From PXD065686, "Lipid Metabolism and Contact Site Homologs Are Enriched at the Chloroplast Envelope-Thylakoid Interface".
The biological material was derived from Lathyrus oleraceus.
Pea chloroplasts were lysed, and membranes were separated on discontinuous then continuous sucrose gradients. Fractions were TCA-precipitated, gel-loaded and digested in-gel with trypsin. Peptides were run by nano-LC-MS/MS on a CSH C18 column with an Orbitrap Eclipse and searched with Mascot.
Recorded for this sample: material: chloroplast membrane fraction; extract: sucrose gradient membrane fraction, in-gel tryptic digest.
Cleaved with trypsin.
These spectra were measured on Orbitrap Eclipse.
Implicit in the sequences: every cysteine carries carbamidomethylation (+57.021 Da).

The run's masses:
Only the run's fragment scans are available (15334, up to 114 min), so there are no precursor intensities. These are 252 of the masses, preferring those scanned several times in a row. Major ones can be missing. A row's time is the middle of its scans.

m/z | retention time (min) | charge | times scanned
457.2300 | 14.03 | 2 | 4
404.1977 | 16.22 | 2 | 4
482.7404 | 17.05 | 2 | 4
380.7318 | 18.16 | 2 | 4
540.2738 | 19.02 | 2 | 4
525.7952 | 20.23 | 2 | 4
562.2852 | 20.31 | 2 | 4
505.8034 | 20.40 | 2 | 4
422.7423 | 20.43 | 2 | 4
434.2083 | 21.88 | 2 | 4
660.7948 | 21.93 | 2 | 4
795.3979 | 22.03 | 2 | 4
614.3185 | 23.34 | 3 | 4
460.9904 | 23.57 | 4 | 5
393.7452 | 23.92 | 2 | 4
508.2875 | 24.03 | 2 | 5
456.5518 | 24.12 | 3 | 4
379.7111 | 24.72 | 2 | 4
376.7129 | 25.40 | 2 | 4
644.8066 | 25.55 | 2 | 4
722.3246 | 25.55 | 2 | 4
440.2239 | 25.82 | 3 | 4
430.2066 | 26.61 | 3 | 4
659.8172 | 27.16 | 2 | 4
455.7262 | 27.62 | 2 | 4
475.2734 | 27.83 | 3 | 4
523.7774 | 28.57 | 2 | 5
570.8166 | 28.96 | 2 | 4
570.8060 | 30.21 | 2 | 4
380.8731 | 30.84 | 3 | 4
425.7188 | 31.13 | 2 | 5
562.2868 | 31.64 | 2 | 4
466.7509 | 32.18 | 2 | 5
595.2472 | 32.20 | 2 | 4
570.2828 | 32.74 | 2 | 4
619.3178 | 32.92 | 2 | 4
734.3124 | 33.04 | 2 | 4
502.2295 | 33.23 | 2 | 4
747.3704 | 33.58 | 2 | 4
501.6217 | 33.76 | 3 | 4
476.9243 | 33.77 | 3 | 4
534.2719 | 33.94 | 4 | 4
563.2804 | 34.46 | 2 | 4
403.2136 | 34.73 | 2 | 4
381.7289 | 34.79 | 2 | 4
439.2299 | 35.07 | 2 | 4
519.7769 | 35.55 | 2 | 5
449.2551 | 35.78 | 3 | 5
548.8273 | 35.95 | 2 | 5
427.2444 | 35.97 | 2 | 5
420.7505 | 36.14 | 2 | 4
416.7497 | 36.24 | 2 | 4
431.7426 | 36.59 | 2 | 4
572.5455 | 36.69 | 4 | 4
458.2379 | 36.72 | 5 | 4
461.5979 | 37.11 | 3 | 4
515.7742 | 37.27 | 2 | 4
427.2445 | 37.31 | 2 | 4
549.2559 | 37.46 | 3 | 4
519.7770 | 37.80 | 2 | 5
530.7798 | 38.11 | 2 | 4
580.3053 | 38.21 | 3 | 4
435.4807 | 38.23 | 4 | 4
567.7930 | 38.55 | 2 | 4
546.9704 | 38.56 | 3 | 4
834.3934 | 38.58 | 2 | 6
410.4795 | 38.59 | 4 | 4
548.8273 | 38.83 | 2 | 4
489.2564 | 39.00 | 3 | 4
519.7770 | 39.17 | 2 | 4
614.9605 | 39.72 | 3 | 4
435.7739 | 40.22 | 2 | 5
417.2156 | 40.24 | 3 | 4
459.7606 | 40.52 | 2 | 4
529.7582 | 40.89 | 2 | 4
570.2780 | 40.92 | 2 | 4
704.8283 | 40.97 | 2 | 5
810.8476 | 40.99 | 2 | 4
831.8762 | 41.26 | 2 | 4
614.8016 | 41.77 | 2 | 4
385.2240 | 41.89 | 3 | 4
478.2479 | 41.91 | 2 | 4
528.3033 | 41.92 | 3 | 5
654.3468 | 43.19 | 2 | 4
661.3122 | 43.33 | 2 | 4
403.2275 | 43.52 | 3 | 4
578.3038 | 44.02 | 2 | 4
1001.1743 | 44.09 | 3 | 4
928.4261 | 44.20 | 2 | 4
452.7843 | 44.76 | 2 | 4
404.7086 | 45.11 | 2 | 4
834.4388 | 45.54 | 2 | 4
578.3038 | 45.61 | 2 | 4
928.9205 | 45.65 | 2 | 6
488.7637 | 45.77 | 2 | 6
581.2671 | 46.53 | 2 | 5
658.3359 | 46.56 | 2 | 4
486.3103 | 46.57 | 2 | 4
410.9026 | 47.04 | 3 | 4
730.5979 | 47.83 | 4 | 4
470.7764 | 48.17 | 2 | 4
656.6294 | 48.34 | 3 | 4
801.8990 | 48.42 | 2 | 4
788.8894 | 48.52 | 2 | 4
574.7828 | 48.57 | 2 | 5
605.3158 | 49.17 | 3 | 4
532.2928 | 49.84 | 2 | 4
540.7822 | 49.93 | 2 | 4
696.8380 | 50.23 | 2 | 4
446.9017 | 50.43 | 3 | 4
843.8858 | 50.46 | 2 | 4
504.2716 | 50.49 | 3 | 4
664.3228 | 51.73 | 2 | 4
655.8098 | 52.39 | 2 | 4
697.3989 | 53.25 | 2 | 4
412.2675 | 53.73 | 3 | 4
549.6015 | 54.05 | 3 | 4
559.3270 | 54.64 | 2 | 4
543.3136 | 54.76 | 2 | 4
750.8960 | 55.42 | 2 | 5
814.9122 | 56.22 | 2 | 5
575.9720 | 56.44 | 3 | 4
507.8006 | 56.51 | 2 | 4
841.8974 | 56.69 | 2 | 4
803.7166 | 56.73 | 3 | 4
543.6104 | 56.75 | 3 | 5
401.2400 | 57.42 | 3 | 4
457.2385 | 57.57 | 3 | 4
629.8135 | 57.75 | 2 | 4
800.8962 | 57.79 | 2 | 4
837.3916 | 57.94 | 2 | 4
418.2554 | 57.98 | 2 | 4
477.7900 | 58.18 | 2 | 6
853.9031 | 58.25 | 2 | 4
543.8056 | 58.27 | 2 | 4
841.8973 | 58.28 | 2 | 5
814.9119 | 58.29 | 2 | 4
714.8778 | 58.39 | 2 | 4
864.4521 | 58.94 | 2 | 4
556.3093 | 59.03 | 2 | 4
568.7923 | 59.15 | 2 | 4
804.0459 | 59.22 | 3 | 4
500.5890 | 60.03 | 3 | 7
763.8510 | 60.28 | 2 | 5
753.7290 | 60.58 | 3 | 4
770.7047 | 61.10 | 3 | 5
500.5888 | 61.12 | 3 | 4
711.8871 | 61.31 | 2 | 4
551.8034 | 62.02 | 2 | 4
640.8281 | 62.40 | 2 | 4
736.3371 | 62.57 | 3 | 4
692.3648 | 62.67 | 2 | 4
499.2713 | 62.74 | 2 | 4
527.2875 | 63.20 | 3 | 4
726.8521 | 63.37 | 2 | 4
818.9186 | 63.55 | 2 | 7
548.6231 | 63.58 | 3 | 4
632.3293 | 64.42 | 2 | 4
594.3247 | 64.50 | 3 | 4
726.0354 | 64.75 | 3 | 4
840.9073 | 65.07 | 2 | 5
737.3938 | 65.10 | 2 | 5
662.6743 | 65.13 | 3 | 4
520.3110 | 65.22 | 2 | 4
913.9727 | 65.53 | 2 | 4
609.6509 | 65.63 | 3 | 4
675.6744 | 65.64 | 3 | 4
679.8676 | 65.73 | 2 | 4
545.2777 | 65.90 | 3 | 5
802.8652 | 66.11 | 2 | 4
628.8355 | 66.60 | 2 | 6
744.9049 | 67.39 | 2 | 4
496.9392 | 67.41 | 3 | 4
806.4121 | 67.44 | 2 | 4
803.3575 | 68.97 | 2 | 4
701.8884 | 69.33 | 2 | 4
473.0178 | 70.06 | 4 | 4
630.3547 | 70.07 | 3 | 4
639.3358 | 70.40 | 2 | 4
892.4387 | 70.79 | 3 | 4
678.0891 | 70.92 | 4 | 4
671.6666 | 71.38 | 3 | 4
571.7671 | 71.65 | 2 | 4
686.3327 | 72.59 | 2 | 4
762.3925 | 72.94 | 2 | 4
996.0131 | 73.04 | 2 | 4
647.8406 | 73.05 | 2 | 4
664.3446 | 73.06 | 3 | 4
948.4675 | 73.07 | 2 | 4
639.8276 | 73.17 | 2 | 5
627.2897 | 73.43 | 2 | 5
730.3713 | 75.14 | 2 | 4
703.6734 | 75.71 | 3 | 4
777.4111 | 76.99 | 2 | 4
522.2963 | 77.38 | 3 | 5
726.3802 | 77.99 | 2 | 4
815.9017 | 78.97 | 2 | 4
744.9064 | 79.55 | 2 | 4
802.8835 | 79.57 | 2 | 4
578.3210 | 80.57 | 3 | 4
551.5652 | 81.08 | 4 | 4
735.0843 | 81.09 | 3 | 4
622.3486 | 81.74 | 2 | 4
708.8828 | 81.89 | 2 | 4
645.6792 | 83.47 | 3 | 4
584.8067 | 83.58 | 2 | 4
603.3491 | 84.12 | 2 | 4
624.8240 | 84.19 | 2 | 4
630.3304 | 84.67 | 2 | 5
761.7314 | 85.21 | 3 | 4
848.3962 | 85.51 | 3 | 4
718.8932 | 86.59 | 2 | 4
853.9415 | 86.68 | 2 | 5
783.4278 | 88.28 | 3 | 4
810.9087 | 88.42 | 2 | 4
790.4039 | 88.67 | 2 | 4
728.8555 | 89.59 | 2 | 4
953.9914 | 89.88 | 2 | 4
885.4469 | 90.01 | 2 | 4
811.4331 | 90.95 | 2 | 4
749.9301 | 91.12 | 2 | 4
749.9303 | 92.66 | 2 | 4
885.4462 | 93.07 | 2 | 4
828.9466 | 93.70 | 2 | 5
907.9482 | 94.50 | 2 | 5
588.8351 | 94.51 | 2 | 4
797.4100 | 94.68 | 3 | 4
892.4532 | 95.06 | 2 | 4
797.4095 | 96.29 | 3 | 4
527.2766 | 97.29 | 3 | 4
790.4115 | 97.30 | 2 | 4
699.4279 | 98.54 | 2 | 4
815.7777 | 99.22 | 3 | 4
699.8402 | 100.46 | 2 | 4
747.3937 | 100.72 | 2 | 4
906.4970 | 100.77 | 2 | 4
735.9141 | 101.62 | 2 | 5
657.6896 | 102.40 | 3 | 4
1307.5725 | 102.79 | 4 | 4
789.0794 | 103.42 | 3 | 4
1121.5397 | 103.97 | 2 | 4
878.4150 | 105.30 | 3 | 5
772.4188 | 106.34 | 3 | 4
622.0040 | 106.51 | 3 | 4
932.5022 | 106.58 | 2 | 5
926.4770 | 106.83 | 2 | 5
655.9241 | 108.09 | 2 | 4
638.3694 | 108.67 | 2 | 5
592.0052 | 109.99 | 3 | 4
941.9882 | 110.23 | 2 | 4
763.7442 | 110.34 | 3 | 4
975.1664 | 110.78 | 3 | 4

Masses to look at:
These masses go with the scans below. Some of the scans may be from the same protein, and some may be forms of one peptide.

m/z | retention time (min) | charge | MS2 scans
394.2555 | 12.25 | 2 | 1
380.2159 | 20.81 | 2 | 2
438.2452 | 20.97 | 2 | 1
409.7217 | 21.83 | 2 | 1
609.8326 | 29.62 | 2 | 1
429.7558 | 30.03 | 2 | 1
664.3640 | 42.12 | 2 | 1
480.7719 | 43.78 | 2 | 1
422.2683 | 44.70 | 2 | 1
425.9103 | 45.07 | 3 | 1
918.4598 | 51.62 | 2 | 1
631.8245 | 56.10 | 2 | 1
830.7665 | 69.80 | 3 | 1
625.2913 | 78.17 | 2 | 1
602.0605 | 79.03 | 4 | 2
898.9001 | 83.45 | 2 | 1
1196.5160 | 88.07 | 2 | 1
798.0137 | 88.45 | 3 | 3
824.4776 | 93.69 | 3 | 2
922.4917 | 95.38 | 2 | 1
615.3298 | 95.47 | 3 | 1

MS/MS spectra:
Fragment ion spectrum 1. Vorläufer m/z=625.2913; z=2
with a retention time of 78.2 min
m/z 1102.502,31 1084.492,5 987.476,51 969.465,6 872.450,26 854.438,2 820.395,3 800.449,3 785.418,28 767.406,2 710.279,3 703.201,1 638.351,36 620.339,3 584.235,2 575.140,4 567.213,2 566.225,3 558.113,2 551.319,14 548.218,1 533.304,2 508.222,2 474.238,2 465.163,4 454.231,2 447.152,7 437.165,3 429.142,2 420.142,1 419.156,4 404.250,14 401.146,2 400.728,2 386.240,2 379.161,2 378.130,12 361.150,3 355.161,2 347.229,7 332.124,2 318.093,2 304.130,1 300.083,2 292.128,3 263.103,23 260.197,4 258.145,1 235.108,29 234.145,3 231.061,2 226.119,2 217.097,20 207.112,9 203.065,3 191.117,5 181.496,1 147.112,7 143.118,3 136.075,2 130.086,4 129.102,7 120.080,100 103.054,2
Suggested sequence: FDDSFSFGSIK
Est. probability: 99%
Not ruled out: n/a
Protein: Probable aquaporin TIP-type (KIW84_046050, A0A9D5AUZ4)
Interpreted peaks: imm F at 120.080, y1-H2O at 129.102, y1-NH3 at 130.086, y1 at 147.112, int. DS at 203.065, int. DD at 231.061, a2 at 235.108, int. GSI at 258.145, y2 at 260.197, b2 at 263.103, int. SFG at 292.128, int. DDS-H2O at 300.083, int. DDS at 318.093, y3 at 347.229, b3 at 378.130, int. SFGS at 379.161, y4-H2O at 386.240, y4 at 404.250, a4 at 437.165, b4-H2O at 447.152, b4 at 465.163, y5-H2O at 533.304, y5 at 551.319, y6-H2O at 620.339, y6 at 638.351, y7-H2O at 767.406, y7 at 785.418, y8-H2O at 854.438, y8 at 872.450, y9-H2O at 969.465, y9 at 987.476, y10-H2O at 1084.492, y10 at 1102.502

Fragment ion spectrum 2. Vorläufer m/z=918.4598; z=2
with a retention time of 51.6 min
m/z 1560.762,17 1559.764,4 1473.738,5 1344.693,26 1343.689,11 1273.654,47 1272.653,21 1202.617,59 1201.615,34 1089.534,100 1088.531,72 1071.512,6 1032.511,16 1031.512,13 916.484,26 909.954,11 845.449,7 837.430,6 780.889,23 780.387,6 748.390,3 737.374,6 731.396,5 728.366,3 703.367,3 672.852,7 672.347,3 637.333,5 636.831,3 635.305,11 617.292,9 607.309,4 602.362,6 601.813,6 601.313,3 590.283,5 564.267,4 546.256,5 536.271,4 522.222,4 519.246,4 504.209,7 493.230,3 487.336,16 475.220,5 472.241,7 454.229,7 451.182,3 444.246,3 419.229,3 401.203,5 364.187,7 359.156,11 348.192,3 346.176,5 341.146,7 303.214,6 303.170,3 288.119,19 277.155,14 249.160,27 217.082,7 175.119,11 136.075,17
Suggested sequence: YLSEAALGDANEDAIKR
Est. probability: 99%
Not ruled out: n/a
Protein: Ribulose bisphosphate carboxylase/oxygenase activase, chloroplastic (KIW84_053606, A0A9D5AH20)
Interpreted peaks: imm Y at 136.075, y1 at 175.119, int. SE at 217.082, a2 at 249.160, b2 at 277.155, int. SEA at 288.119, y2 at 303.214, b3-H2O at 346.176, int. SEAA at 359.156, b3 at 364.187, int. LSEA at 401.203, b4-H2O at 475.220, y4 at 487.336, b4 at 493.230, a5 at 536.271, b5-H2O at 546.256, b5 at 564.267, y11++ at 601.313, y5 at 602.362, a6 at 607.309, b6-H2O at 617.292, b6 at 635.305, y12++ at 636.831, y12++ 13C at 637.333, y13++ at 672.347, b7 at 748.390, y15++ at 780.387, y7 at 845.449, prec-NH3++ at 909.954, y8 at 916.484, y9 at 1031.512, y9 13C at 1032.511, y10-NH3 at 1071.512, y10 at 1088.531, y11 at 1201.615, y12 at 1272.653, y13 at 1343.689, y15 at 1559.764

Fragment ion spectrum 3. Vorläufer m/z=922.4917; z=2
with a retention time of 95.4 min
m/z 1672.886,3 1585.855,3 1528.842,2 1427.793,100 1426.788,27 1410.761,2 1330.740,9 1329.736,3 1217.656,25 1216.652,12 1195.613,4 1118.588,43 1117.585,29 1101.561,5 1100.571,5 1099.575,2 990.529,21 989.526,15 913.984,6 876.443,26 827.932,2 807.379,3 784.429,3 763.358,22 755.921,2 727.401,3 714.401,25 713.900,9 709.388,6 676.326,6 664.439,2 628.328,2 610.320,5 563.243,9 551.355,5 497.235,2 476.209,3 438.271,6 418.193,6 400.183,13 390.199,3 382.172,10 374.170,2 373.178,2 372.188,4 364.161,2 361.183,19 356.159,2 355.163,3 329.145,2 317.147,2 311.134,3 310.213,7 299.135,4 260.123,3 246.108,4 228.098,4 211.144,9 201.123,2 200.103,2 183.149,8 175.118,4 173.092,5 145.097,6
Suggested sequence: TASGTPLVQILSLSDGER
Est. probability: 99%
Not ruled out: n/a
Protein: DNA gyrase subunit A, chloroplastic/mitochondrial (KIW84_061240, A0A9D4W3W8)
Interpreted peaks: a2 at 145.097, b2 at 173.092, y1 at 175.118, int. PL-CO at 183.149, int. LS at 201.123, int. PL at 211.144, int. SGT-H2O at 228.098, int. SGT at 246.108, b3 at 260.123, b4-H2O at 299.135, int. PLV at 310.213, b4 at 317.147, y3 at 361.183, a5 at 390.199, b5-H2O at 400.183, b5 at 418.193, int. PLVQ at 438.271, y4 at 476.209, b6-H2O at 497.235, int. PLVQI at 551.355, y5 at 563.243, b7-H2O at 610.320, b7 at 628.328, int. PLVQIL at 664.439, y6 at 676.326, b8-H2O at 709.388, y13++ at 713.900, b8 at 727.401, y7 at 763.358, y16-NH3++ at 827.932, y8 at 876.443, prec-NH3++ at 913.984, y9 at 989.526, y10-H2O at 1099.575, y10 at 1117.585, y11 at 1216.652, y12 at 1329.736, y13 at 1426.788

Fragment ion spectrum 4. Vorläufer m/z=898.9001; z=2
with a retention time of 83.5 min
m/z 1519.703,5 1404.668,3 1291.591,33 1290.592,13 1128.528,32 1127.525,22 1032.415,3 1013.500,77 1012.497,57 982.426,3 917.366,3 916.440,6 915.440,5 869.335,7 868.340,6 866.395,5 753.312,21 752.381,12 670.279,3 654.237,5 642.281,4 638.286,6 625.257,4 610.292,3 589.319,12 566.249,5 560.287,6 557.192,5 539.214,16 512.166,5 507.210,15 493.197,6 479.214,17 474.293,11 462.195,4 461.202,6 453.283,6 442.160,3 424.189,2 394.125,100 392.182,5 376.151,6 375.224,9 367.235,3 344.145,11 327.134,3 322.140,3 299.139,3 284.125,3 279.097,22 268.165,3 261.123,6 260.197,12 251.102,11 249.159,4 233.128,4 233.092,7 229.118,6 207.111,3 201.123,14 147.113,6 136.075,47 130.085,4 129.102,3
Suggested sequence: YDDLYDPYYDVDIK
Est. probability: 99%
Not ruled out: n/a
Protein: Cytochrome b-c1 complex subunit 7 (KIW84_060807, A0A9D4W0N2)
Interpreted peaks: y1-H2O at 129.102, y1-NH3 at 130.085, imm Y at 136.075, y1 at 147.113, int. DL-CO at 201.123, int. DL at 229.118, int. PY-CO at 233.128, a2 at 251.102, y2 at 260.197, int. PY at 261.123, b2 at 279.097, int. YY-CO at 299.139, int. YY at 327.134, int. DDL at 344.145, y3 at 375.224, int. YDP at 376.151, int. DLY at 392.182, b3 at 394.125, int. PYY at 424.189, int. YYD at 442.160, y4 at 474.293, a4 at 479.214, b4 at 507.210, int. YDPY at 539.214, y5 at 589.319, int. PYYDV at 638.286, y6 at 752.381, int. PYYDVD at 753.312, y7 at 915.440, y7 13C at 916.440, y8 at 1012.497, y9 at 1127.525, y10 at 1290.592

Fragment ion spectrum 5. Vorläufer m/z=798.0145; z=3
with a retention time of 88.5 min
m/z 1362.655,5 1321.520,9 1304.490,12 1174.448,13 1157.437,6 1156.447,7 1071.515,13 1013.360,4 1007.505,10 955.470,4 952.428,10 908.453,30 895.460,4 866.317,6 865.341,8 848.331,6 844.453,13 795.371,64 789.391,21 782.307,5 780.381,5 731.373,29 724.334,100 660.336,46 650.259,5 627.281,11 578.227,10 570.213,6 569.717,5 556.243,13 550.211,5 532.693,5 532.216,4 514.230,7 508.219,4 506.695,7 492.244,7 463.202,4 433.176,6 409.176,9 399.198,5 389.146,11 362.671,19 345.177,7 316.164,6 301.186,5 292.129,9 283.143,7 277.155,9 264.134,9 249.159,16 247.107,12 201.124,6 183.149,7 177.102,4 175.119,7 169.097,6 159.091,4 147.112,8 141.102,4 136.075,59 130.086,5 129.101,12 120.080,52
Suggested sequence: QYNFDNTM(+15.99)SGFYIAPAFM(+15.99)DK
Est. probability: 99%
Not ruled out: n/a
Protein: Ribulose bisphosphate carboxylase/oxygenase activase, chloroplastic (KIW84_053606, A0A9D5AH20)
Interpreted peaks: imm F at 120.080, y1-H2O at 129.101, y1-NH3 at 130.086, imm Y at 136.075, int. AP-CO at 141.102, y1 at 147.112, int. AP at 169.097, int. YI-CO at 249.159, a2 at 264.134, int. YI at 277.155, b2 at 292.129, int. PAF at 316.164, y3-CH4SO at 345.177, y6++ at 362.671, b3-NH3 at 389.146, y3 at 409.176, int. PAFM(+15.99) at 463.202, y4-CH4SO at 492.244, y4 at 556.243, int. PAFM(+15.99)D at 578.227, y5 at 627.281, b5-H2O at 650.259, y6-CH4SO at 660.336, y6 at 724.334, y7-CH4SO at 731.373, b6 at 782.307, y7 at 795.371, y8-CH4SO at 844.453, b7-H2O at 865.341, y8 at 908.453, b8-NH3 at 1013.360, y9 at 1071.515, b10 at 1174.448, b11-NH3 at 1304.490, b11 at 1321.520

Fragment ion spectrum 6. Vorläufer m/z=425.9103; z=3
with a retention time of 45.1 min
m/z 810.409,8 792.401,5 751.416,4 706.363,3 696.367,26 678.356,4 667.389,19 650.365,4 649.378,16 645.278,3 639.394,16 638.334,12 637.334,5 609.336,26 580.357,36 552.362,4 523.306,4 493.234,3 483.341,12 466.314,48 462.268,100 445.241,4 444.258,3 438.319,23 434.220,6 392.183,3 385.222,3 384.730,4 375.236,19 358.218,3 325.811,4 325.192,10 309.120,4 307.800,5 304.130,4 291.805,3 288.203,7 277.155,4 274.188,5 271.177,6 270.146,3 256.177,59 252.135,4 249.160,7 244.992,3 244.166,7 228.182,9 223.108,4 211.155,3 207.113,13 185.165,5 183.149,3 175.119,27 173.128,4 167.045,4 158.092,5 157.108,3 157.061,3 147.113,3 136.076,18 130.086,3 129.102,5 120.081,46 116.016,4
Suggested sequence: RVPLNSFSSIR
Est. probability: 99%
Not ruled out: n/a
Protein: DNA gyrase subunit A, chloroplastic/mitochondrial (KIW84_061240, A0A9D4W3W8)
Interpreted peaks: b2-NH3++ at 120.081, y1-H2O at 157.108, y1-NH3 at 158.092, y1 at 175.119, a2 at 228.182, b2 at 256.177, y2-NH3 at 271.177, y2 at 288.203, b6-H2O++ at 325.192, y3 at 375.236, a4 at 438.319, y4-H2O at 444.258, y4-NH3 at 445.241, y4 at 462.268, b4 at 466.314, a5 at 552.362, b5 at 580.357, y5 at 609.336, a6 at 639.394, b6-H2O at 649.378, b6-NH3 at 650.365, b6 at 667.389, y6-H2O at 678.356, y6 at 696.367, y7-H2O at 792.401, y7 at 810.409

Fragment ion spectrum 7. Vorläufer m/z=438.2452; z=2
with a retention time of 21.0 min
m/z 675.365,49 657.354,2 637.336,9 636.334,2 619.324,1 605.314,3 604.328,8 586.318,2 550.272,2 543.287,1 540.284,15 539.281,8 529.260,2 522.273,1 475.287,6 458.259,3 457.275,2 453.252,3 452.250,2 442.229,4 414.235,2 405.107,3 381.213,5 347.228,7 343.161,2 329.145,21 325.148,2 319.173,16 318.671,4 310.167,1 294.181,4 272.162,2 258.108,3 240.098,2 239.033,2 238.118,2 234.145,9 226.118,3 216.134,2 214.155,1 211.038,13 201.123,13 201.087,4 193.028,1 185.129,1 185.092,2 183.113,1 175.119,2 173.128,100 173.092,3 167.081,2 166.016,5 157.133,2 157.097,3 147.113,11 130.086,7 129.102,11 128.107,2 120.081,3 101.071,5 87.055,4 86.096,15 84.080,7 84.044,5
Suggested sequence: SLAEQISK
Est. probability: 99%
Not ruled out: n/a
Protein: DNA gyrase subunit A, chloroplastic/mitochondrial (KIW84_061240, A0A9D4W3W8)
Interpreted peaks: imm E-H2O at 84.044, imm K-NH3 at 84.080, imm L/I at 86.096, imm Q at 101.071, y1-H2O at 129.102, y1-NH3 at 130.086, y1 at 147.113, int. LA-CO at 157.133, int. AE-CO at 173.092, a2 at 173.128, b2-H2O at 183.113, int. LA at 185.129, int. AE at 201.087, b2 at 201.123, y2-H2O at 216.134, y2 at 234.145, int. EQ-H2O at 240.098, int. EQ at 258.108, b3 at 272.162, int. AEQ at 329.145, y3 at 347.228, int. LAEQ at 442.229, y4-H2O at 457.275, y4-NH3 at 458.259, y4 at 475.287, b5 at 529.260, y5-H2O at 586.318, y5 at 604.328, y6-H2O at 657.354, y6 at 675.365

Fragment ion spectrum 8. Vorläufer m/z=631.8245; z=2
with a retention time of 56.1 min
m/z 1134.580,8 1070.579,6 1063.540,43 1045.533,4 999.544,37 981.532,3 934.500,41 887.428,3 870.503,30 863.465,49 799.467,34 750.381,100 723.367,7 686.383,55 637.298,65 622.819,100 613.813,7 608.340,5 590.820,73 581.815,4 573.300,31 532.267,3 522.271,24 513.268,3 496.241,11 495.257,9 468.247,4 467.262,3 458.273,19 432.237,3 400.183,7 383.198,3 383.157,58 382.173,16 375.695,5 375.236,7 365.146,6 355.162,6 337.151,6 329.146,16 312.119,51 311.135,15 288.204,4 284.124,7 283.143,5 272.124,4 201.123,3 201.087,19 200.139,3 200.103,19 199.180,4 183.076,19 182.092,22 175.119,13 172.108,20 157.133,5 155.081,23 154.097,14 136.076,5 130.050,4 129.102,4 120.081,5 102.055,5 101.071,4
Suggested sequence: QAEALLDM(+15.99)SLR
Est. probability: 99%
Not ruled out: n/a
Protein: DNA gyrase subunit A, chloroplastic/mitochondrial (KIW84_061240, A0A9D4W3W8)
Interpreted peaks: a1 at 101.071, imm E at 102.055, a2 at 172.108, y1 at 175.119, b2-H2O at 182.092, b2-NH3 at 183.076, b2 at 200.103, int. AE at 201.087, int. SL at 201.123, int. AEA at 272.124, y2 at 288.204, b3-H2O at 311.135, b3-NH3 at 312.119, b3 at 329.146, y3 at 375.236, y6++ at 375.695, b4-H2O at 382.173, b4-NH3 at 383.157, b4 at 400.183, y7++ at 432.237, y4-CH4SO at 458.273, b5-H2O at 495.257, b5-NH3 at 496.241, b5 at 513.268, y4 at 522.271, y5-CH4SO at 573.300, b6-H2O at 608.340, prec-H2O++ at 622.819, y5 at 637.298, y6-CH4SO at 686.383, b7-H2O at 723.367, y6 at 750.381, y7-CH4SO at 799.467, y7 at 863.465, y8-CH4SO at 870.503, y8 at 934.500, y9-CH4SO at 999.544, y9-H2O at 1045.533, y9 at 1063.540, y10-CH4SO at 1070.579, y10 at 1134.580

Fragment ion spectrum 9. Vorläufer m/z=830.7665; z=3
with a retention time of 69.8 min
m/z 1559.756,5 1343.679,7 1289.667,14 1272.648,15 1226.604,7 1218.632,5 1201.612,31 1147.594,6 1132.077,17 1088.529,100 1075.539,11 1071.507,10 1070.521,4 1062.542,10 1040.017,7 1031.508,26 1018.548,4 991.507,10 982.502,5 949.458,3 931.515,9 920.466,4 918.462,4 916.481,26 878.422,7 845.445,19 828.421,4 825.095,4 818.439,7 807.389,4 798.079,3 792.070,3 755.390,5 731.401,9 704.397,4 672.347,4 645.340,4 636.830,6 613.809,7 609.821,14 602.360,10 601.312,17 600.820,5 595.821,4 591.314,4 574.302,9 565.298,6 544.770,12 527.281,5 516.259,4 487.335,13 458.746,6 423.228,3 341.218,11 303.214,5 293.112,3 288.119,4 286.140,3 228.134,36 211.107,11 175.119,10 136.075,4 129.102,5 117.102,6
Compared with scan 2, this peptide measures about 654.37 Da heavier. Recurring here: that scan's y10, y11, y11++, y12, y12++, y13, y13++ and y15. Shifted by that mass: scan 2's b2 to 931.515 (b8 here), b3 to 1018.548 (b9 here), b4 to 1147.594 (b10 here), b5 to 1218.632 (b11 here), b6 to 1289.667 (b12 here).
Suggested sequence: VQLADKYLSEAALGDANEDAIKR
Est. probability: 99%
Not ruled out: n/a
Protein: Ribulose bisphosphate carboxylase/oxygenase activase, chloroplastic (KIW84_053606, A0A9D5AH20)
Interpreted peaks: imm Y at 136.075, y1 at 175.119, b2-NH3 at 211.107, b2 at 228.134, int. LGD at 286.140, int. SEA at 288.119, y2 at 303.214, b3 at 341.218, y7++ at 423.228, y8++ at 458.746, y4 at 487.335, y9++ at 516.259, b5 at 527.281, y10++ at 544.770, b10-H2O++ at 565.298, b10++ at 574.302, b11-H2O++ at 600.820, y11++ at 601.312, y5 at 602.360, b11++ at 609.821, y12++ at 636.830, b12++ at 645.340, y13++ at 672.347, y6 at 731.401, b7 at 818.439, prec-NH3+++ at 825.095, y7-NH3 at 828.421, y7 at 845.445, y8 at 916.481, y17++ at 918.462, b8 at 931.515, y18++ at 982.502, b9 at 1018.548, y9 at 1031.508, y19++ at 1040.017, y10-H2O at 1070.521, y10-NH3 at 1071.507, y20++ at 1075.539, y10 at 1088.529, y21++ at 1132.077, b10 at 1147.594, y11 at 1201.612, b11 at 1218.632, y12 at 1272.648, b12 at 1289.667, y13 at 1343.679, y15 at 1559.756

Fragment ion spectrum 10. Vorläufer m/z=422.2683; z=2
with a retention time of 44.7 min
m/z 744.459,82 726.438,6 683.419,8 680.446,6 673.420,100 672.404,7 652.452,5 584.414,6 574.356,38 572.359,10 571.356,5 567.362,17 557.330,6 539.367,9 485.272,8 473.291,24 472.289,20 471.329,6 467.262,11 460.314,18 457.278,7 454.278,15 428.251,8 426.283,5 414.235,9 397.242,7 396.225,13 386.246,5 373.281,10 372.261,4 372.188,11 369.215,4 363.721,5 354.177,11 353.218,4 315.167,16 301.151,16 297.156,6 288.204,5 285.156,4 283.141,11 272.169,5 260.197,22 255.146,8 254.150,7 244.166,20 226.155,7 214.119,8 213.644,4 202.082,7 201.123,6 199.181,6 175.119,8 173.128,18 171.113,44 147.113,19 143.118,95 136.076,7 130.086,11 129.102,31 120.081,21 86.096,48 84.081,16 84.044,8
Suggested sequence: VAVNSLLK
Est. probability: 99%
Not ruled out: n/a
Protein: Translocon at the outer membrane of chloroplasts 64 (TOC64, Q9MUK5)
Interpreted peaks: imm K-NH3 at 84.081, imm L/I at 86.096, y1-H2O at 129.102, y1-NH3 at 130.086, a2 at 143.118, y1 at 147.113, b2 at 171.113, int. SL-CO at 173.128, int. SL at 201.123, int. NS at 202.082, int. VN at 214.119, y2 at 260.197, int. VNS-H2O at 283.141, int. AVN at 285.156, int. NSL-H2O at 297.156, int. VNS at 301.151, int. NSL at 315.167, int. AVNS at 372.188, y3 at 373.281, int. VNSL at 414.235, int. NSLL at 428.251, y4 at 460.314, y5-NH3 at 557.330, y5 at 574.356, y6 at 673.420, y7 at 744.459

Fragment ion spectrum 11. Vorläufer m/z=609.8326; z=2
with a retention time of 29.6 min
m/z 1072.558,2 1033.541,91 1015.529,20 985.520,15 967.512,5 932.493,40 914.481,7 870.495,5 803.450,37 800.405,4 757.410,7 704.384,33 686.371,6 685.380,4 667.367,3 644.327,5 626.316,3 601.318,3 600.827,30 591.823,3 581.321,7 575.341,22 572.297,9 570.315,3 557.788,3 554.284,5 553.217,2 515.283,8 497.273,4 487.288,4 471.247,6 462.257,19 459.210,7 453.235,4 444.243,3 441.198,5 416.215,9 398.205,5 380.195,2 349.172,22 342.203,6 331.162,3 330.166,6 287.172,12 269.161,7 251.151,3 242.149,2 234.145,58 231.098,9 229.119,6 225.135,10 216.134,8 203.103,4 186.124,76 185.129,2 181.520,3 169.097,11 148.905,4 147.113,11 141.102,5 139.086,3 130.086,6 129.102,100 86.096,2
Suggested sequence: GKTEVELLDSK
Est. probability: 99%
Not ruled out: n/a
Protein: DNA gyrase subunit A, chloroplastic/mitochondrial (KIW84_061240, A0A9D4W3W8)
Interpreted peaks: imm L/I at 86.096, y1-H2O at 129.102, y1-NH3 at 130.086, y1 at 147.113, b2-NH3 at 169.097, b2 at 186.124, int. TE-CO at 203.103, y2-H2O at 216.134, int. EV at 229.119, int. TE at 231.098, y2 at 234.145, b3-H2O at 269.161, b3 at 287.172, int. TEV at 330.166, y3-H2O at 331.162, int. VEL at 342.203, y3 at 349.172, b4-H2O at 398.205, b4 at 416.215, y4-H2O at 444.243, int. TEVE at 459.210, y4 at 462.257, int. EVEL at 471.247, a5 at 487.288, b5-H2O at 497.273, b5 at 515.283, y5 at 575.341, y10++ at 581.321, prec-H2O++ at 600.827, prec-NH3++ at 601.318, b6-H2O at 626.316, b6 at 644.327, y6-H2O at 686.371, y6 at 704.384, b7 at 757.410, y7 at 803.450, b8 at 870.495, y8-H2O at 914.481, y8 at 932.493, b9-H2O at 967.512, b9 at 985.520, y9-H2O at 1015.529, y9 at 1033.541, b10 at 1072.558

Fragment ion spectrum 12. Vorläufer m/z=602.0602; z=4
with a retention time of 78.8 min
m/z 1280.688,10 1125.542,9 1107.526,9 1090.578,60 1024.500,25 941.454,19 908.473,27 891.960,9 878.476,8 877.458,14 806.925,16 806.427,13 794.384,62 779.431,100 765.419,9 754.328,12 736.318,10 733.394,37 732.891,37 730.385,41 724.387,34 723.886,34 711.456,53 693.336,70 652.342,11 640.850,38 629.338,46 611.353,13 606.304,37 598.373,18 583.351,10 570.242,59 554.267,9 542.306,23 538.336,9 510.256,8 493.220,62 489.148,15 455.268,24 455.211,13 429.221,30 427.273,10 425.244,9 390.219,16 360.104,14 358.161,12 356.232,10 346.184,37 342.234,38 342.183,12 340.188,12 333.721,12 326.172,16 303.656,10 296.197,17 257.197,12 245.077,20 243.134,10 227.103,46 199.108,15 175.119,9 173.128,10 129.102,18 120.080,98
Suggested sequence: KKPPFIPEIDDPSFTSLM(+15.99)GNR
Est. probability: 99%
Not ruled out: n/a
Protein: Rieske domain-containing protein (KIW84_071846, A0A9D4VJC8)
Interpreted peaks: imm F at 120.080, b2++ at 129.102, y1 at 175.119, int. PE-CO at 199.108, int. PE at 227.103, int. EI at 243.134, b2 at 257.197, y5++ at 303.656, int. IPE at 340.188, int. PPF at 342.183, y3 at 346.184, b6++ at 356.232, int. EID at 358.161, y4-CH4SO at 429.221, int. PEID at 455.211, int. PPFI at 455.268, y4 at 493.220, y5-CH4SO at 542.306, y10-H2O++ at 554.267, int. PEIDD at 570.242, b5 at 598.373, y5 at 606.304, y6-CH4SO at 629.338, b11++ at 640.850, y6 at 693.336, b6 at 711.456, b13-H2O++ at 723.886, b13-H2O++ 13C at 724.387, y7-CH4SO at 730.385, b13++ at 732.891, b13++ 13C at 733.394, y7 at 794.384, b14++ at 806.427, b14++ 13C at 806.925, y8-CH4SO at 877.458, b16-NH3++ at 891.960, y8 at 941.454, y10-H2O at 1107.526, y10 at 1125.542, b11 at 1280.688

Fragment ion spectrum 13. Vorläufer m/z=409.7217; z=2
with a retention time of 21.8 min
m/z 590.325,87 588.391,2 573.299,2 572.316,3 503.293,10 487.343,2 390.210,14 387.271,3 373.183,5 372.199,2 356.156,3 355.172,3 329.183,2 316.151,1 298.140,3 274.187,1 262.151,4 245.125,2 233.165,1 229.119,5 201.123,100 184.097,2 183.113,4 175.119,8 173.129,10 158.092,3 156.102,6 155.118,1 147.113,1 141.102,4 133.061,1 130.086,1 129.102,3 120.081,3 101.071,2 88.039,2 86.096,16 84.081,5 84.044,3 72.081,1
Suggested sequence: DISIQSR
Est. probability: 98%
Not ruled out: n/a
Protein: DNA gyrase subunit A, chloroplastic/mitochondrial (KIW84_061240, A0A9D4W3W8)
Interpreted peaks: imm Q-NH3 at 84.044, imm L/I at 86.096, a1 at 88.039, imm Q at 101.071, y1-NH3 at 158.092, y1 at 175.119, a2 at 201.123, b2 at 229.119, y2-NH3 at 245.125, y2 at 262.151, b3-H2O at 298.140, b3 at 316.151, int. SIQ at 329.183, y3-H2O at 372.199, y3-NH3 at 373.183, y3 at 390.210, y4 at 503.293, y5-H2O at 572.316, y5-NH3 at 573.299, y5 at 590.325

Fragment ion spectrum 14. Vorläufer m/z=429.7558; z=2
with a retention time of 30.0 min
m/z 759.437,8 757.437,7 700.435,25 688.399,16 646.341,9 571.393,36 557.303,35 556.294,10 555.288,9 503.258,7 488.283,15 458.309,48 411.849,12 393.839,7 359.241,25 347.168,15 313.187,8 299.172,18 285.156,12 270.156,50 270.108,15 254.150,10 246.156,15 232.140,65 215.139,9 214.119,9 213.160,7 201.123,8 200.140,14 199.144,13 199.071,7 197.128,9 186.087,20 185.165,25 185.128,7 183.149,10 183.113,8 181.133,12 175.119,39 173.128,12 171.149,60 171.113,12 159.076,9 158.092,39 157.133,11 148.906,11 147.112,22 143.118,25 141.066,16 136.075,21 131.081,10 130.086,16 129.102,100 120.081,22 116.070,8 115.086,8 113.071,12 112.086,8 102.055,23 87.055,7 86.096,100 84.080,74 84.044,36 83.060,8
Suggested sequence: ASEIVLAR
Est. probability: 99%
Not ruled out: n/a
Protein: POTRA domain-containing protein (KIW84_053795, A0A9D4WTN7)
Interpreted peaks: imm E-H2O at 84.044, imm L/I at 86.096, imm E at 102.055, imm R-NH3 at 112.086, a2 at 131.081, b2-H2O at 141.066, y1-NH3 at 158.092, b2 at 159.076, y1 at 175.119, y2 at 246.156, b3-H2O at 270.108, y3 at 359.241, y4 at 458.309, y5 at 571.393, y6 at 700.435

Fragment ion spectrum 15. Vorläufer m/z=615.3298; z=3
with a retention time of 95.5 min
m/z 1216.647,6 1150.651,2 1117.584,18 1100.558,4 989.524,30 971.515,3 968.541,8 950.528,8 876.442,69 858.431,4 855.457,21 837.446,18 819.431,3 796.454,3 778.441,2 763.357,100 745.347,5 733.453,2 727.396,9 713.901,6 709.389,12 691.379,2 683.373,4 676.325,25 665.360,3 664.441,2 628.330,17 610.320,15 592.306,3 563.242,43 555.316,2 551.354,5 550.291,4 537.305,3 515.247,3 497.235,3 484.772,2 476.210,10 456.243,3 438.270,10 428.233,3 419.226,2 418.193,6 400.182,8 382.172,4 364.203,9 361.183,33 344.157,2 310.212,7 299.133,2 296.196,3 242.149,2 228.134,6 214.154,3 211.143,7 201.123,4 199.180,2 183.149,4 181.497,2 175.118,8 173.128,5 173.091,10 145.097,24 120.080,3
Same neutral mass as scan 3, at another charge and at about the same time. Recurring here: that scan's y5, y6, y7, y8, y9, y10, y11 and y13++.
Suggested sequence: TASGTPLVQILSLSDGER
Est. probability: 99%
Not ruled out: n/a
Protein: DNA gyrase subunit A, chloroplastic/mitochondrial (KIW84_061240, A0A9D4W3W8)
Interpreted peaks: a2 at 145.097, b2 at 173.091, int. LS-CO at 173.128, y1 at 175.118, int. PL-CO at 183.149, int. LS at 201.123, int. PL at 211.143, int. QI-CO at 214.154, int. VQ at 228.134, int. QI at 242.149, b4-H2O at 299.133, int. PLV at 310.212, y3-NH3 at 344.157, y3 at 361.183, b5-H2O at 400.182, b5 at 418.193, int. PLVQ at 438.270, y4 at 476.210, b6-H2O at 497.235, b6 at 515.247, y10-H2O++ at 550.291, int. PLVQI at 551.354, y5 at 563.242, b7-H2O at 610.320, b7 at 628.330, int. PLVQIL at 664.441, y6 at 676.325, b8-H2O at 709.389, y13++ at 713.901, b8 at 727.396, y7-H2O at 745.347, y7 at 763.357, b9-H2O at 837.446, b9 at 855.457, y8-H2O at 858.431, y8 at 876.442, b10-H2O at 950.528, b10 at 968.541, y9-H2O at 971.515, y9 at 989.524, y10-NH3 at 1100.558, y10 at 1117.584, b12-H2O at 1150.651, y11 at 1216.647

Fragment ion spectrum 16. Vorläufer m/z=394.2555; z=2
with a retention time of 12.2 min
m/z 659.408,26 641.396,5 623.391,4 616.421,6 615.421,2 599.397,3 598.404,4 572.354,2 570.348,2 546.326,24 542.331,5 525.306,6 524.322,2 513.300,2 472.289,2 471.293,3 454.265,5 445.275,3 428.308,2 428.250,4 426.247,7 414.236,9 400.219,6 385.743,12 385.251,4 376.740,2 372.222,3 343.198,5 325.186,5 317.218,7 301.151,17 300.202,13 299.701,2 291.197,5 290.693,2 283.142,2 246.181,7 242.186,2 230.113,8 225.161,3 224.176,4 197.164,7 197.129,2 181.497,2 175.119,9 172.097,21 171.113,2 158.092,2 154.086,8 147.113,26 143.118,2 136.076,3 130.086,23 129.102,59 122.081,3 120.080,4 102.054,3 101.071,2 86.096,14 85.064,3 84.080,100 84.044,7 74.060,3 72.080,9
Suggested sequence: KLTQAVK
Est. probability: 99%
Not ruled out: n/a
Protein: Translocon at the outer membrane of chloroplasts 64 (TOC64, Q9MUK5)
Interpreted peaks: imm V at 72.080, imm T at 74.060, imm Q-NH3 at 84.044, imm K-NH3 at 84.080, imm L/I at 86.096, imm Q at 101.071, y1-H2O at 129.102, y1-NH3 at 130.086, y1 at 147.113, b2-H2O at 224.176, b2-NH3 at 225.161, b2 at 242.186, y2 at 246.181, int. TQA-H2O at 283.142, int. TQA at 301.151, y3 at 317.218, int. LTQ-H2O at 325.186, int. LTQ at 343.198, prec-H2O++ at 385.251, prec-NH3++ at 385.743, int. TQAV at 400.219, int. LTQA at 414.236, y4-NH3 at 428.250, y4 at 445.275, b4-NH3 at 454.265, b4 at 471.293, b5-H2O at 524.322, b5-NH3 at 525.306, b5 at 542.331, y5 at 546.326, b6-H2O at 623.391, b6 at 641.396, y6 at 659.408

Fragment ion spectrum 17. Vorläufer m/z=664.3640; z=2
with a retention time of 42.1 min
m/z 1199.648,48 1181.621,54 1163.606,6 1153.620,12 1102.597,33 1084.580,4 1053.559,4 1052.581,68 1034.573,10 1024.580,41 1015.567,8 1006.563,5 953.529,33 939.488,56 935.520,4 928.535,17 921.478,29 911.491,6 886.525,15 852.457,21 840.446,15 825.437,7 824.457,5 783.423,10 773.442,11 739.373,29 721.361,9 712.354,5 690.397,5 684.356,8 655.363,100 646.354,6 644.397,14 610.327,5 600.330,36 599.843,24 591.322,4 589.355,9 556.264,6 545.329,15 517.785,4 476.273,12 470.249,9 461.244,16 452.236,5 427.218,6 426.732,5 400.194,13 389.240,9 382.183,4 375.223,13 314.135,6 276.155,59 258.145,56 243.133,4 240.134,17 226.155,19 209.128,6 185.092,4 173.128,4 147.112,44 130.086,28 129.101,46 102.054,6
Suggested sequence: EGGRPLELSIEK
Est. probability: 99%
Not ruled out: n/a
Protein: Rieske domain-containing protein (KIW84_071846, A0A9D4VJC8)
Interpreted peaks: a1 at 102.054, y1-H2O at 129.101, y1-NH3 at 130.086, y1 at 147.112, int. LE at 243.133, y2-H2O at 258.145, y2 at 276.155, b4-H2O at 382.183, y3 at 389.240, b4 at 400.194, b8++ at 426.732, b9-H2O++ at 461.244, b9++ at 470.249, y4 at 476.273, b10-H2O++ at 517.785, y5 at 589.355, y11++ at 599.843, b6 at 610.327, prec-H2O++ at 655.363, b7-H2O at 721.361, b7 at 739.373, a8 at 824.457, b8 at 852.457, a9 at 911.491, b9-H2O at 921.478, y8 at 928.535, b9 at 939.488, a10 at 1024.580, b10-H2O at 1034.573, b10 at 1052.581, a11 at 1153.620, b11-H2O at 1163.606, b11 at 1181.621
Probable second peptide in the scan: KPSELEVGLVEK (2+, m/z 664.38): b2 at 226.155, y3 at 375.223, y5 at 545.329, y6 at 644.397, b6 at 684.356, y7 at 773.442, b7 at 783.423, b8 at 840.446, y8 at 886.525, b9 at 953.529, y9 at 1015.567, y10 at 1102.597, y11 at 1199.648

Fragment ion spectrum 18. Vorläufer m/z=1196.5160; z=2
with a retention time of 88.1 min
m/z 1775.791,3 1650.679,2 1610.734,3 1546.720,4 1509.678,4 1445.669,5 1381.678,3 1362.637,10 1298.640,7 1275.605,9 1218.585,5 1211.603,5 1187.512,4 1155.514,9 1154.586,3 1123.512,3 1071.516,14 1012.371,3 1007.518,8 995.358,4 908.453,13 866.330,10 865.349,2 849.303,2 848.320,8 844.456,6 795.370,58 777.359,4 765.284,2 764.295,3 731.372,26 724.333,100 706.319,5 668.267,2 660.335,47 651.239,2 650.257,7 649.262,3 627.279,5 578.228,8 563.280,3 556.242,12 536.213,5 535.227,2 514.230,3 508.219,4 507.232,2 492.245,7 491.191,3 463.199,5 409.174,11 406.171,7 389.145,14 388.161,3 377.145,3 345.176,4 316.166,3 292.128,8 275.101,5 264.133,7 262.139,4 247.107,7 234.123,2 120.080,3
Same neutral mass as scan 5, in a different charge state and at about the same time. Recurring here: that scan's b2, y3, y4, y5, y6, y7, y8 and y9.
Suggested sequence: QYNFDNTM(+15.99)SGFYIAPAFM(+15.99)DK
Est. probability: 99%
Not ruled out: n/a
Protein: Ribulose bisphosphate carboxylase/oxygenase activase, chloroplastic (KIW84_053606, A0A9D5AH20)
Interpreted peaks: imm F at 120.080, y2 at 262.139, a2 at 264.133, b2-NH3 at 275.101, b2 at 292.128, int. PAF at 316.166, y3-CH4SO at 345.176, int. NFD at 377.145, b3-H2O at 388.161, b3-NH3 at 389.145, b3 at 406.171, y3 at 409.174, int. PAFM(+15.99) at 463.199, int. NFDN at 491.191, y4-CH4SO at 492.245, b4-H2O at 535.227, b4-NH3 at 536.213, y4 at 556.242, y5-CH4SO at 563.280, int. PAFM(+15.99)D at 578.228, y5 at 627.279, b5-H2O at 650.257, b5-NH3 at 651.239, y6-CH4SO at 660.335, b5 at 668.267, y6-H2O at 706.319, y6 at 724.333, y7-CH4SO at 731.372, b6-H2O at 764.295, b6-NH3 at 765.284, y7-H2O at 777.359, y7 at 795.370, y8-CH4SO at 844.456, b7-H2O at 865.349, b7-NH3 at 866.330, y8 at 908.453, y9-CH4SO at 1007.518, y9 at 1071.516, y10-CH4SO at 1154.586, prec-H2O++ at 1187.512, y11-CH4SO at 1211.603, y10 at 1218.585, y11 at 1275.605, y12-CH4SO at 1298.640, y12 at 1362.637, y13-CH4SO at 1445.669, y13 at 1509.678, y14-CH4SO at 1546.720, y14 at 1610.734, b14-H2O at 1650.679, y16-CH4SO at 1775.791

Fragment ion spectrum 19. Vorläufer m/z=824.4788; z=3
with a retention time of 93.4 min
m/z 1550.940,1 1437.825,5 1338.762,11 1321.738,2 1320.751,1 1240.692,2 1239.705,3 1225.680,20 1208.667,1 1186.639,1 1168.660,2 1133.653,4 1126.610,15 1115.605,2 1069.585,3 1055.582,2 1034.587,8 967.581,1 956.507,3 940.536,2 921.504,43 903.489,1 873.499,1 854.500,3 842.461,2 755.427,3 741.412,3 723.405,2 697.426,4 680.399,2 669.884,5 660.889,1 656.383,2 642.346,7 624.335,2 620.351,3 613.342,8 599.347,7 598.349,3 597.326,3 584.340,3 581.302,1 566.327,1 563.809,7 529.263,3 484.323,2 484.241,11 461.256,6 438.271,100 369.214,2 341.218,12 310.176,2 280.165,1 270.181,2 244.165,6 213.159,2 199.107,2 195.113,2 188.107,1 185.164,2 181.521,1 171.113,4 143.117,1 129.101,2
Suggested sequence: VAVNSLLKDEGVLVIPTVADPPPK
Est. probability: 99%
Not ruled out: n/a
Protein: Translocon at the outer membrane of chloroplasts 64 (TOC64, Q9MUK5)
Interpreted peaks: y1-H2O at 129.101, a2 at 143.117, b2 at 171.113, int. VL-CO at 185.164, int. PP at 195.113, int. PT at 199.107, int. VL at 213.159, y2 at 244.165, b3 at 270.181, y3 at 341.218, int. PTVA at 369.214, y4 at 438.271, y9++ at 461.256, int. PTVAD at 484.241, b11++ at 563.809, b6-H2O at 566.327, b6 at 584.340, b12++ at 613.342, y6 at 624.335, b13++ at 669.884, b7-NH3 at 680.399, b7 at 697.426, y7 at 723.405, y9-H2O at 903.489, y9 at 921.504, y10 at 1034.587, b10 at 1069.585, b11 at 1126.610, y11 at 1133.653, b12 at 1225.680, b13-H2O at 1320.751, b13-NH3 at 1321.738, b13 at 1338.762, b14 at 1437.825

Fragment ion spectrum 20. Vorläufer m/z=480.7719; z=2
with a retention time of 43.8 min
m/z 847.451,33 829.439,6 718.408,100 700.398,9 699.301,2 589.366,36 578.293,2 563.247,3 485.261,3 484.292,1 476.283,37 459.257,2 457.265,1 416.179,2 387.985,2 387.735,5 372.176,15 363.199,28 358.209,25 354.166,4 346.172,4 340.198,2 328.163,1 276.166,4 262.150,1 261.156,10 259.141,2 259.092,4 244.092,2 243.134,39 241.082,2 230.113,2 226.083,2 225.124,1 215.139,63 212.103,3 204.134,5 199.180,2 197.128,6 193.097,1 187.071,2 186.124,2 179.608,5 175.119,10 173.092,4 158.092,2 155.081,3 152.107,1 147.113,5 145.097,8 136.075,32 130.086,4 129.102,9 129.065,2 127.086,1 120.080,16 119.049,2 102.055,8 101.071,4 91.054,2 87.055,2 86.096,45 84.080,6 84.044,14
Suggested sequence: LEELLSTR
Est. probability: 99%
Not ruled out: n/a
Protein: DNA gyrase subunit A, chloroplastic/mitochondrial (KIW84_061240, A0A9D4W3W8)
Interpreted peaks: imm E-H2O at 84.044, imm L/I at 86.096, imm E at 102.055, y1-NH3 at 158.092, y1 at 175.119, a2 at 215.139, b2-H2O at 225.124, int. EE-H2O at 241.082, b2 at 243.134, int. EE at 259.092, y2-NH3 at 259.141, y2 at 276.166, y3-NH3 at 346.172, b3-H2O at 354.166, y3 at 363.199, b3 at 372.176, a4 at 457.265, y4-NH3 at 459.257, y4 at 476.283, b4 at 485.261, y5 at 589.366, y6-H2O at 700.398, y6 at 718.408, y7-H2O at 829.439, y7 at 847.451

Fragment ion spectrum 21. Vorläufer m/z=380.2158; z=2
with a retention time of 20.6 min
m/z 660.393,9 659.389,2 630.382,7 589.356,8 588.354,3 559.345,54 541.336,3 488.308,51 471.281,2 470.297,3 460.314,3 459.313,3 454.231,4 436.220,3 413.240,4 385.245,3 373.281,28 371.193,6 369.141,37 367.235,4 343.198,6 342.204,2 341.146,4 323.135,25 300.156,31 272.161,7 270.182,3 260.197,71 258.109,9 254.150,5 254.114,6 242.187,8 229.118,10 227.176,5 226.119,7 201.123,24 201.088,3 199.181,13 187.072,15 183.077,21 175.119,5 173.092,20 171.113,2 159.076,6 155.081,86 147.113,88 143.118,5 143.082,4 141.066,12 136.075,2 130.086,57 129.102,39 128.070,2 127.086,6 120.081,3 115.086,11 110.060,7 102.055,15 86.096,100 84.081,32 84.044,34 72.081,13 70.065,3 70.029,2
Suggested sequence: EAADIIK
Est. probability: 99%
Not ruled out: n/a
Protein: Ribulose bisphosphate carboxylase/oxygenase activase, chloroplastic (KIW84_053606, A0A9D5AH20)
Interpreted peaks: imm E-H2O at 84.044, imm K-NH3 at 84.081, imm L/I at 86.096, a1 at 102.055, int. AA-CO at 115.086, y1-H2O at 129.102, y1-NH3 at 130.086, int. AA at 143.082, y1 at 147.113, int. AD-CO at 159.076, a2 at 173.092, b2-H2O at 183.077, int. AD at 187.072, int. II-CO at 199.181, b2 at 201.088, int. DI-CO at 201.123, int. II at 227.176, int. DI at 229.118, y2-H2O at 242.187, b3-H2O at 254.114, int. AAD at 258.109, y2 at 260.197, int. ADI at 300.156, int. DII at 342.204, b4-H2O at 369.141, int. AADI at 371.193, y3 at 373.281, int. ADII at 413.240, y4-H2O at 470.297, y4-NH3 at 471.281, y4 at 488.308, y5-H2O at 541.336, y5 at 559.345, y6 at 630.382

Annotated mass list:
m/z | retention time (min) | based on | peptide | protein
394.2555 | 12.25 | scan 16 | KLTQAVK | TOC64
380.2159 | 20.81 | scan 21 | EAADIIK | Ribulose bisphosphate carboxylase/oxygenase activase, chloroplastic (A0A9D5AH20)
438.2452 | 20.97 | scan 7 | SLAEQISK | DNA gyrase subunit A, chloroplastic/mitochondrial (A0A9D4W3W8)
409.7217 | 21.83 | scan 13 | DISIQSR | DNA gyrase subunit A, chloroplastic/mitochondrial (A0A9D4W3W8)
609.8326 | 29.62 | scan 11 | GKTEVELLDSK | DNA gyrase subunit A, chloroplastic/mitochondrial (A0A9D4W3W8)
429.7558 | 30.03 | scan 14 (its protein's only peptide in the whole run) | ASEIVLAR | POTRA domain-containing protein (A0A9D4WTN7) (rests on one peptide)
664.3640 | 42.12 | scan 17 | EGGRPLELSIEK | Rieske domain-containing protein (A0A9D4VJC8)
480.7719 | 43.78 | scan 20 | LEELLSTR | DNA gyrase subunit A, chloroplastic/mitochondrial (A0A9D4W3W8)
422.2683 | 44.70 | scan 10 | VAVNSLLK | TOC64
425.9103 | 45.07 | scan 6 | RVPLNSFSSIR | DNA gyrase subunit A, chloroplastic/mitochondrial (A0A9D4W3W8)
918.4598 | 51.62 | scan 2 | YLSEAALGDANEDAIKR | Ribulose bisphosphate carboxylase/oxygenase activase, chloroplastic (A0A9D5AH20)
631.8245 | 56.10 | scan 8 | QAEALLDM(+15.99)SLR | DNA gyrase subunit A, chloroplastic/mitochondrial (A0A9D4W3W8)
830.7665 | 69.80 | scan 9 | VQLADKYLSEAALGDANEDAIKR | Ribulose bisphosphate carboxylase/oxygenase activase, chloroplastic (A0A9D5AH20)
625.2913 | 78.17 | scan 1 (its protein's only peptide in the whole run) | FDDSFSFGSIK | Probable aquaporin TIP-type (A0A9D5AUZ4) (rests on one peptide)
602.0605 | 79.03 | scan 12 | KKPPFIPEIDDPSFTSLM(+15.99)GNR | Rieske domain-containing protein (A0A9D4VJC8)
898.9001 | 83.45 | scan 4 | YDDLYDPYYDVDIK | Cytochrome b-c1 complex subunit 7 (A0A9D4W0N2)
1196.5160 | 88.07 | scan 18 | QYNFDNTM(+15.99)SGFYIAPAFM(+15.99)DK | Ribulose bisphosphate carboxylase/oxygenase activase, chloroplastic (A0A9D5AH20)
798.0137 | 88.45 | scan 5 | QYNFDNTM(+15.99)SGFYIAPAFM(+15.99)DK | Ribulose bisphosphate carboxylase/oxygenase activase, chloroplastic (A0A9D5AH20)
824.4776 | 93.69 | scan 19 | VAVNSLLKDEGVLVIPTVADPPPK | TOC64
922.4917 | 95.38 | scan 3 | TASGTPLVQILSLSDGER | DNA gyrase subunit A, chloroplastic/mitochondrial (A0A9D4W3W8)
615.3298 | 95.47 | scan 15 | TASGTPLVQILSLSDGER | DNA gyrase subunit A, chloroplastic/mitochondrial (A0A9D4W3W8)

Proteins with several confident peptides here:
- Scans 2, 5, 9, 18 and 21: 4 peptides of Ribulose bisphosphate carboxylase/oxygenase activase, chloroplastic (KIW84_053606, A0A9D5AH20). These scans cover residues 213-232, 304-310 and 502-524 of its 527 residues.
- Scans 3, 6, 7, 8, 11, 13, 15 and 20: 7 peptides of DNA gyrase subunit A, chloroplastic/mitochondrial (KIW84_061240, A0A9D4W3W8). These scans cover residues 335-345, 512-522, 538-553, 672-689, 716-726 and 898-904 of its 942 residues.
- Scans 10, 16 and 19: 3 peptides of Translocon at the outer membrane of chloroplasts 64 (TOC64, Q9MUK5). These scans cover residues 28-34 and 364-387 of its 593 residues.
- Scans 12 and 17: 2 peptides of Rieske domain-containing protein (KIW84_071846, A0A9D4VJC8). These scans cover residues 215-235 and 274-285 of its 534 residues.